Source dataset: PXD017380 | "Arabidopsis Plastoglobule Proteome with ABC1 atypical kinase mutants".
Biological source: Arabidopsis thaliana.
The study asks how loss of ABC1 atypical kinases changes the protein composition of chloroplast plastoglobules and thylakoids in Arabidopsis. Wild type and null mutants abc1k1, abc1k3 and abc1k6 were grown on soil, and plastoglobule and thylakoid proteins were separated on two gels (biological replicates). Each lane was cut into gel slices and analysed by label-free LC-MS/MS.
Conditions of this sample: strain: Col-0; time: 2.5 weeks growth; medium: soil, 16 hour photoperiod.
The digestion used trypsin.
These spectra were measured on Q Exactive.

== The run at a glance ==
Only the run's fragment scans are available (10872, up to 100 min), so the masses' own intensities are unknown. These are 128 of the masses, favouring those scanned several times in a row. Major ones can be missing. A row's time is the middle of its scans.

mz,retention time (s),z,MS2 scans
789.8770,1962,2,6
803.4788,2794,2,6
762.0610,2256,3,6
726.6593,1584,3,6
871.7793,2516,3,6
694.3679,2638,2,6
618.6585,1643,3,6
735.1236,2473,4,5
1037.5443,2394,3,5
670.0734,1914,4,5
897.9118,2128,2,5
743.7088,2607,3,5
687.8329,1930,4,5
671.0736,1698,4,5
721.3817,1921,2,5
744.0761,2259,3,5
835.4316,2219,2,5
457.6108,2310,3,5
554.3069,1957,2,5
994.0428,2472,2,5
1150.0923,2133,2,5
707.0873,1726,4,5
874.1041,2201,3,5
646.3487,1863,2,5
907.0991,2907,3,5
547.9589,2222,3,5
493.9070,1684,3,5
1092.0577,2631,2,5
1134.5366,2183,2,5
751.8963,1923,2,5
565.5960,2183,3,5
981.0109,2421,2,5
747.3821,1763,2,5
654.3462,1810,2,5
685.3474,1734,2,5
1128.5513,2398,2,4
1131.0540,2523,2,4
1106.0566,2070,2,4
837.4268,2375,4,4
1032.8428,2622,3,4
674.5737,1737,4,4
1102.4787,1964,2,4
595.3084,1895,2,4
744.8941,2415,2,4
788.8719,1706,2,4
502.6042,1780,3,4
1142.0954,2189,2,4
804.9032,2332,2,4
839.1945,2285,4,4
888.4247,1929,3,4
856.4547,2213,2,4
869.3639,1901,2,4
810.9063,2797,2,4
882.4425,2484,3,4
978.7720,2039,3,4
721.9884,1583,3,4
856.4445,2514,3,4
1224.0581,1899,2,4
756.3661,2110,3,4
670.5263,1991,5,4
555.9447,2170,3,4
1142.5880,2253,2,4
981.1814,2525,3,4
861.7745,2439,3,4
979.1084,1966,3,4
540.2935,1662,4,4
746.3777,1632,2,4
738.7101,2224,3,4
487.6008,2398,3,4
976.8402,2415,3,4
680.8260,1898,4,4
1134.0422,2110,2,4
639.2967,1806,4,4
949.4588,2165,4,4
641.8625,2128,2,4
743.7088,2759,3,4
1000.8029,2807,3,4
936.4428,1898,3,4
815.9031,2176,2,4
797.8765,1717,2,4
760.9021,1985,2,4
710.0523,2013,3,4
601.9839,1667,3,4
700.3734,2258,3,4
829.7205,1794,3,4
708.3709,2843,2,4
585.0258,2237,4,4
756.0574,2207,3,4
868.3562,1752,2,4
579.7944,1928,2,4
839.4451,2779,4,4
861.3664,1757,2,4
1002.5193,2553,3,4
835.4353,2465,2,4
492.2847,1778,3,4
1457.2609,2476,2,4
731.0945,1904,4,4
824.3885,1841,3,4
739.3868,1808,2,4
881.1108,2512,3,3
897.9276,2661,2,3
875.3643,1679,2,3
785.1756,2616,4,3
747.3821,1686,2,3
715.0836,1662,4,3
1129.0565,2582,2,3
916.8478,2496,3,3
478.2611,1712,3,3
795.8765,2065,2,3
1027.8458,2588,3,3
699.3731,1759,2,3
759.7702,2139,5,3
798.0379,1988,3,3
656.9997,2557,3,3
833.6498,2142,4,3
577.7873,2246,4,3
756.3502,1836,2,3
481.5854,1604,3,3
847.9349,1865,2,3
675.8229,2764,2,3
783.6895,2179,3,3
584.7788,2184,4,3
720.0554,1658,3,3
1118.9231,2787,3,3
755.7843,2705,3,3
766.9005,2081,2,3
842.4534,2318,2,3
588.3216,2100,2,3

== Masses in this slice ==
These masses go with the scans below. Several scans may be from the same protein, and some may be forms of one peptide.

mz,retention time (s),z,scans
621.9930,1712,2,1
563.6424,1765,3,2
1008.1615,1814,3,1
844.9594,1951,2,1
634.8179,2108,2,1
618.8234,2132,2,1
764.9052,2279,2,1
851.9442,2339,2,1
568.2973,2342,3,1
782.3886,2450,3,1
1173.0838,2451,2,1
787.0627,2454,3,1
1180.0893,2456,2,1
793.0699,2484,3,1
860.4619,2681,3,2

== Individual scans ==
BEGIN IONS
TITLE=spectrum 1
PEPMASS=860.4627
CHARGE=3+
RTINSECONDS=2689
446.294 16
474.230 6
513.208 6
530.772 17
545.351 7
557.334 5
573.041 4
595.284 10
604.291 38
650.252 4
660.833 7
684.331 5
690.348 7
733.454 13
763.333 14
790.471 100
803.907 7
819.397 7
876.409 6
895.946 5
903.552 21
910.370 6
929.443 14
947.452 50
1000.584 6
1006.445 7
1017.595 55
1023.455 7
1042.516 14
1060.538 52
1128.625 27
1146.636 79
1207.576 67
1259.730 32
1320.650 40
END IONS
Hits:
#1 ALLGSM(+15.99)TEQIM(+15.99)LLENIGTSVLVSK (confidence 99%)
Explained peaks: 446.294: y4, 733.454: y7, 790.471: y8, 903.552: y9, 1017.595: y10, 1146.636: y11, 1259.730: y12, 690.348: b7, 819.397: b8, 947.452: b9, 1060.538: b10, 1207.576: b11, 1320.650: b12, 1000.584: y10-NH3, 1128.625: y11-H2O, 929.443: b9-H2O, 1042.516: b10-H2O

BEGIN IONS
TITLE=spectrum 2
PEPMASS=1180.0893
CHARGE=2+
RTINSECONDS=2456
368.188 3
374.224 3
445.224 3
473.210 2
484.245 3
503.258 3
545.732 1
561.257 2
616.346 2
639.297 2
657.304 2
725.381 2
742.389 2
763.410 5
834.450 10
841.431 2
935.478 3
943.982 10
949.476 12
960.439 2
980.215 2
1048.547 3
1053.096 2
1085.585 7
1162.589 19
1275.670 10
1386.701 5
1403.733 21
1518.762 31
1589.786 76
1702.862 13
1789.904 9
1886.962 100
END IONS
Hits:
#1 LAGGC(+71.04)PSIADQLNVDAFLEQAR (confidence 70%)
#2 something else (confidence 30%)
Explained peaks: 503.258: y4, 616.346: y5, 763.410: y6, 834.450: y7, 949.476: y8, 1048.547: y9, 1162.589: y10, 1275.670: y11, 1403.733: y12, 1518.762: y13, 1589.786: y14, 1702.862: y15, 1789.904: y16, 1886.962: y17, 943.982: y17++, 473.210: b5, 657.304: b7, 841.431: b9, 1386.701: y12-NH3, 935.478: y17-NH3++, 639.297: b7-H2O, 445.224: a5, 484.245: internal-PSIAD

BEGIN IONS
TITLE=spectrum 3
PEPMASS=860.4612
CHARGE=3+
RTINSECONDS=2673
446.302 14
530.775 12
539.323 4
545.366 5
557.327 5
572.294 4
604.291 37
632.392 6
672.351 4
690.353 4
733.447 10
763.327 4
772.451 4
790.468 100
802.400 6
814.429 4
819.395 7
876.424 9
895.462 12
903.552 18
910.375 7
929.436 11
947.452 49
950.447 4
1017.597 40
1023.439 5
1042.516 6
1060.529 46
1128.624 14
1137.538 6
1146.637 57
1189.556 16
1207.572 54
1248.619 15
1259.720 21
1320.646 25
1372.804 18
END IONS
The same precursor as scan 1 and at about the same time. The peaks in common include that scan's b12, y4, y7, y8, y9, y10, y11 and y12.
Hits:
#1 ALLGSM(+15.99)TEQIM(+15.99)LLENIGTSVLVSK (confidence 99%)
Explained peaks: 446.302: y4, 545.366: y5, 632.392: y6, 733.447: y7, 790.468: y8, 903.552: y9, 1017.597: y10, 1146.637: y11, 1259.720: y12, 1372.804: y13, 690.353: b7, 819.395: b8, 947.452: b9, 1060.529: b10, 1207.572: b11, 1320.646: b12, 772.451: y8-H2O, 1128.624: y11-H2O, 929.436: b9-H2O, 1042.516: b10-H2O, 1189.556: b11-H2O

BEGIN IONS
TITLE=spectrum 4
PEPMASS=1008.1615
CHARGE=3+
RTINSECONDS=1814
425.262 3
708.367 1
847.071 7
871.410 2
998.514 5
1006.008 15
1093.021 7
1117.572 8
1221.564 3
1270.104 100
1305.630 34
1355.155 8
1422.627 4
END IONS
Hits:
#1 VDVVAPEQC(+71.04)PEEGRLPDAGPPSPADHLR (confidence 40%)
#2 something else (confidence 60%)
Explained peaks: 425.262: y3, 708.367: y6, 1117.572: y11, 1006.008: y19++, 1093.021: y20++, 1221.564: y22++, 1270.104: y23++, 1305.630: y24++, 1355.155: y25++

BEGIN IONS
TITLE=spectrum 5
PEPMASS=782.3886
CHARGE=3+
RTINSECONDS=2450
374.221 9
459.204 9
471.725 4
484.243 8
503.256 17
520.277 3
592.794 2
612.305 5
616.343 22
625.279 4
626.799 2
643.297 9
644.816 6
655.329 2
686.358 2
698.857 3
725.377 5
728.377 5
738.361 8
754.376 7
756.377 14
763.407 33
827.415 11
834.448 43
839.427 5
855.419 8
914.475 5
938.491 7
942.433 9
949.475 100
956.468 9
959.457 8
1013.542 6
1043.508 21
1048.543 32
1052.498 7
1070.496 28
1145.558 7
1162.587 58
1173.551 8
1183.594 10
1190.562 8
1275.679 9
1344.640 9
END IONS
Hits:
#1 LAGGC(+57.02)PSIADQLNVDAFLEQAR (confidence 99%)
Explained peaks: 374.221: y3, 503.256: y4, 616.343: y5, 763.407: y6, 834.448: y7, 949.475: y8, 1048.543: y9, 1162.587: y10, 1275.679: y11, 1052.498: y19++, 459.204: b5, 643.297: b7, 756.377: b8, 827.415: b9, 942.433: b10, 1070.496: b11, 1183.594: b12, 1145.558: y10-NH3, 1043.508: y19-H2O++, 625.279: b7-H2O, 738.361: b8-H2O, 728.377: a8, 484.243: internal-PSIAD, 612.305: internal-PSIADQ
Likely co-fragmented peptide: FAGPFSTTSFSTNAK [z=2] - 520.277: y5, 754.376: y7, 855.419: y8, 956.468: y9, 1344.640: y13

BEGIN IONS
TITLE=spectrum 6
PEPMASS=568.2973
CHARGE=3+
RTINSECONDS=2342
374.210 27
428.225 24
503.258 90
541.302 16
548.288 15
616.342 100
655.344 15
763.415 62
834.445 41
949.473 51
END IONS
Against scan 5, the neutral mass is about 642.27 Da lighter. Recurring here: scan 5's y4, y5, y6, y7 and y8.
Hits:
#1 IADQLNVDAFLEQAR (confidence 99%)
Explained peaks: 374.210: y3, 503.258: y4, 616.342: y5, 763.415: y6, 834.445: y7, 949.473: y8, 541.302: b5, 655.344: b6

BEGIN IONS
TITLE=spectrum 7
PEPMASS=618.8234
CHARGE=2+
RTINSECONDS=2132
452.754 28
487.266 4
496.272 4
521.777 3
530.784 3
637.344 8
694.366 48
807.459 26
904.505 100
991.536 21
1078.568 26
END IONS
Hits:
#1 ASSSPLGWYIR (confidence 99%)
Explained peaks: 637.344: y4, 694.366: y5, 904.505: y7, 452.754: y7++, 991.536: y8, 496.272: y8++, 1078.568: y9, 487.266: y8-H2O++, 530.784: y9-H2O++

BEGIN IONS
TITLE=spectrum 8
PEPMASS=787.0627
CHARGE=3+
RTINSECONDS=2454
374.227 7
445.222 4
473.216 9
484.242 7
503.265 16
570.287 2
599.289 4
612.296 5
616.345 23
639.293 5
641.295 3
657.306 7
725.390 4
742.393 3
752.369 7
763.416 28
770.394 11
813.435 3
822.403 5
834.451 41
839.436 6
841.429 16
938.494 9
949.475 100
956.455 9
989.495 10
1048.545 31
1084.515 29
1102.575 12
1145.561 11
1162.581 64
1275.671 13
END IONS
Relative to scan 5, this peptide measures about 14.02 Da heavier. Recurring here: scan 5's y4, y5, y6, y7, y8, y9, y10 and y11. Moved by the same mass: that scan's b5 to 473.216, b7 to 657.306, b8 to 770.394, b9 to 841.429, b10 to 956.455.
Hits:
#1 LAGGC(+71.04)PSIADQLNVDAFLEQAR (confidence 70%)
#2 something else (confidence 30%)
Explained peaks: 503.265: y4, 616.345: y5, 763.416: y6, 834.451: y7, 949.475: y8, 1048.545: y9, 1162.581: y10, 1275.671: y11, 473.216: b5, 657.306: b7, 770.394: b8, 841.429: b9, 956.455: b10, 1084.515: b11, 1145.561: y10-NH3, 639.293: b7-H2O, 752.369: b8-H2O, 445.222: a5, 742.393: a8, 813.435: a9, 484.242: internal-PSIAD

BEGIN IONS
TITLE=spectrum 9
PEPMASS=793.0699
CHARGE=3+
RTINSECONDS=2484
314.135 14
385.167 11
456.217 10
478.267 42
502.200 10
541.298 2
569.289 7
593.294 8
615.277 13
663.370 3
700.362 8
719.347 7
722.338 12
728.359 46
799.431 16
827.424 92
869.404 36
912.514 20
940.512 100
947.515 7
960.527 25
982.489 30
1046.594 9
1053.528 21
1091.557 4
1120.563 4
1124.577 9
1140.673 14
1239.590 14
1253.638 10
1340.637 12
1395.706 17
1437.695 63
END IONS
Hits:
#1 RDDDLLVLPTDAALFEDPSFK (confidence 99%)
Explained peaks: 478.267: y4, 593.294: y5, 722.338: y6, 869.404: y7, 982.489: y8, 1053.528: y9, 1239.590: y11, 1340.637: y12, 1437.695: y13, 719.347: y13++, 615.277: b5, 728.359: b6, 827.424: b7, 940.512: b8, 1253.638: b11, 1395.706: b13, 700.362: a6, 799.431: a7, 912.514: a8, 314.135: internal-PTD

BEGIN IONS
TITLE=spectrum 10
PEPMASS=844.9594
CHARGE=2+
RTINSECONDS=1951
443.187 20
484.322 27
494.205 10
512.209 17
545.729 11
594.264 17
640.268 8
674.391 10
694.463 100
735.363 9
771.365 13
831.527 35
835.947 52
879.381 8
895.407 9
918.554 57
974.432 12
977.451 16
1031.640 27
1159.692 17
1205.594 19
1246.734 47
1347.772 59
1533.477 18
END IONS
Hits:
#1 (+27.99)-NAQTSQLSHPLPVLR (confidence 85%)
#2 something else (confidence 15%)
Explained peaks: 484.322: y4, 694.463: y6, 831.527: y7, 918.554: y8, 1031.640: y9, 1159.692: y10, 1246.734: y11, 1347.772: y12, 674.391: y12++, 443.187: b4, 771.365: b7, 1205.594: b11, 512.209: b5-H2O, 640.268: b6-H2O, 977.451: b9-H2O, 835.947: precursor-H2O++

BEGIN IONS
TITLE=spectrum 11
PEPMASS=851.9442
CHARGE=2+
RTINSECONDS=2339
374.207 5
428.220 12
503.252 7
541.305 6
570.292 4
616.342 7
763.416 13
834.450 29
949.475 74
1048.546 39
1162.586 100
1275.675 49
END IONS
The same neutral mass as scan 6, at another charge and at about the same time. The peaks in common include scan 6's b5, y4, y5, y6, y7 and y8.
Hits:
#1 IADQLNVDAFLEQAR (confidence 99%)
Explained peaks: 503.252: y4, 616.342: y5, 763.416: y6, 834.450: y7, 949.475: y8, 1048.546: y9, 1162.586: y10, 1275.675: y11, 428.220: b4, 541.305: b5

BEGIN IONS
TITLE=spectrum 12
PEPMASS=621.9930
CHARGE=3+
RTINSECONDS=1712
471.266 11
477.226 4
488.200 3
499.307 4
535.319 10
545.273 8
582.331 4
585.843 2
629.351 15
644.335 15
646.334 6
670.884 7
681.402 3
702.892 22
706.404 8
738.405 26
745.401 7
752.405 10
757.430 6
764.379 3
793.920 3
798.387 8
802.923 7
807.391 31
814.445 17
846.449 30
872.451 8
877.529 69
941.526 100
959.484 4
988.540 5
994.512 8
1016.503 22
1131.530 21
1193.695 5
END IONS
Hits:
#1 TASEAFSTKPVVM(+15.99)INPR (confidence 99%)
Explained peaks: 499.307: y4, 646.334: y5, 745.401: y6, 941.526: y8, 471.266: y8++, 535.319: y9++, 585.843: y10++, 629.351: y11++, 702.892: y12++, 738.405: y13++, 802.923: y14++, 846.449: y15++, 681.402: y6-CH4SO, 877.529: y8-CH4SO, 1193.695: y11-CH4SO, 670.884: y12-CH4SO++, 706.404: y13-CH4SO++, 793.920: y14-H2O++, 814.445: y15-CH4SO++

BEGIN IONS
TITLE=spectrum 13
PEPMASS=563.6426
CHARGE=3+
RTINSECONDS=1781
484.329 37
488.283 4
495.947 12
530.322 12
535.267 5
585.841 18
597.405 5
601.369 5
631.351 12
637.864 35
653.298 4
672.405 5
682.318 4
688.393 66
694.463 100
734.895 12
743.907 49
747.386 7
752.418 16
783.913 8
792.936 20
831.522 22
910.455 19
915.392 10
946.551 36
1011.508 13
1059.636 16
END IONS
Same neutral mass as scan 10, at another charge, but 3 min earlier. A modification may sit on another residue here, which would move the fragments between the two sites. Recurring here: scan 10's y4, y6 and y7.
Hits:
#1 NAQTSQLS(+27.99)HPLPVLR (confidence 90%)
Explained peaks: 484.329: y4, 597.405: y5, 694.463: y6, 831.522: y7, 946.551: y8, 1059.636: y9, 530.322: y9++, 637.864: y11++, 688.393: y12++, 752.418: y13++, 585.841: y10-NH3++, 743.907: y13-NH3++

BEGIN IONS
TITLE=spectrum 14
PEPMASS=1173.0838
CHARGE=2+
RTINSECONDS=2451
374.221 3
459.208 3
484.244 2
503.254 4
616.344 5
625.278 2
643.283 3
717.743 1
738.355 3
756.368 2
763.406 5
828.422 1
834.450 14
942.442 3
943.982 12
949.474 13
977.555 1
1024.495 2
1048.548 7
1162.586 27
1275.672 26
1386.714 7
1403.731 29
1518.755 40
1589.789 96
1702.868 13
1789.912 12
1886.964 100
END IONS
The same neutral mass as scan 5, in a different charge state and at about the same time. Recurring here: scan 5's y4, y5, y6, y7, y8, y9, y10 and y11.
Hits:
#1 LAGGC(+57.02)PSIADQLNVDAFLEQAR (confidence 99%)
Explained peaks: 374.221: y3, 503.254: y4, 616.344: y5, 763.406: y6, 834.450: y7, 949.474: y8, 1048.548: y9, 1162.586: y10, 1275.672: y11, 1403.731: y12, 1518.755: y13, 1589.789: y14, 1702.868: y15, 1789.912: y16, 1886.964: y17, 943.982: y17++, 459.208: b5, 643.283: b7, 756.368: b8, 942.442: b10, 1386.714: y12-NH3, 625.278: b7-H2O, 738.355: b8-H2O, 484.244: internal-PSIAD

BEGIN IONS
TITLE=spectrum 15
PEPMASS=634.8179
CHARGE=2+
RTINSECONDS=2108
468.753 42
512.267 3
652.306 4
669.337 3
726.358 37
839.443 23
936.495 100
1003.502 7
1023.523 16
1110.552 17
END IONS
Relative to scan 7, the neutral mass is about 31.99 Da heavier. Shifted by that mass, divided by the ion's charge: that scan's y4 to 669.337, y5 to 726.358, y7 to 936.495, y7++ to 468.753, y8 to 1023.523.
Hits:
#1 ASSSPLGW(+31.99)YIR (confidence 85%)
#2 something else (confidence 15%)
Explained peaks: 669.337: y4, 726.358: y5, 839.443: y6, 936.495: y7, 468.753: y7++, 1023.523: y8, 512.267: y8++, 1110.552: y9, 652.306: y4-NH3

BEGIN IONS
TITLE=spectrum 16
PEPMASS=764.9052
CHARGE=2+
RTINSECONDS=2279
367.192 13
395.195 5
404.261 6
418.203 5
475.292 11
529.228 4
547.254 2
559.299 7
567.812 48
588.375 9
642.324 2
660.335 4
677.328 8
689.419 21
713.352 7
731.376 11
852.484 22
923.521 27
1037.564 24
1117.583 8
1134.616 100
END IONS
Hits:
#1 (-17.03)-QSPVPNAYTLAISGK (confidence 99%)
Explained peaks: 475.292: y5, 588.375: y6, 689.419: y7, 852.484: y8, 923.521: y9, 1037.564: y10, 1134.616: y11, 567.812: y11++, 395.195: b4, 677.328: b7, 1117.583: y11-NH3, 559.299: y11-NH3++, 547.254: internal-PNAYT, 642.324: internal-PVPNAY, 660.335: internal-PNAYTL

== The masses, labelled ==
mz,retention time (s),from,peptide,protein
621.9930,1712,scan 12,TASEAFSTKPVVM(+15.99)INPR,hypothetical protein (A0A384KMG1)
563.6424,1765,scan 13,NAQTSQLS(+27.99)HPLPVLR,PGM48
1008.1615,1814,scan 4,VDVVAPEQC(+71.04)PEEGRLPDAGPPSPADHLR (only a guess),"APXT, if the peptide is right"
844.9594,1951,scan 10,(+27.99)-NAQTSQLSHPLPVLR,PGM48
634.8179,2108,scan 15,ASSSPLGW(+31.99)YIR,PGM48
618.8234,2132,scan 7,ASSSPLGWYIR,PGM48
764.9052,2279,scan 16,(-17.03)-QSPVPNAYTLAISGK,PGM48
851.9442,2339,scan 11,IADQLNVDAFLEQAR,PGM48
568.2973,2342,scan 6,IADQLNVDAFLEQAR,PGM48
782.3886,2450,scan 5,LAGGC(+57.02)PSIADQLNVDAFLEQAR,PGM48
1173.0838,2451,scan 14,LAGGC(+57.02)PSIADQLNVDAFLEQAR,PGM48
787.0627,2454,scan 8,LAGGC(+71.04)PSIADQLNVDAFLEQAR (uncertain),"PGM48, if the peptide is right"
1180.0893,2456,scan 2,LAGGC(+71.04)PSIADQLNVDAFLEQAR (uncertain),"PGM48, if the peptide is right"
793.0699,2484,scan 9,RDDDLLVLPTDAALFEDPSFK,APXT
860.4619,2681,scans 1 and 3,ALLGSM(+15.99)TEQIM(+15.99)LLENIGTSVLVSK,PGM48

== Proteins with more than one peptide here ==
- Scans 1, 3, 5, 6, 7, 10, 11, 13, 14, 15 and 16: 6 peptides of Plastoglobule-localized metallopeptidase 48, chloroplastic (PGM48, Q9LSC4). These scans cover residues 101-124, 152-166, 264-285 and 290-315 of its 344 residues. Scans 2 and 8 may belong here too.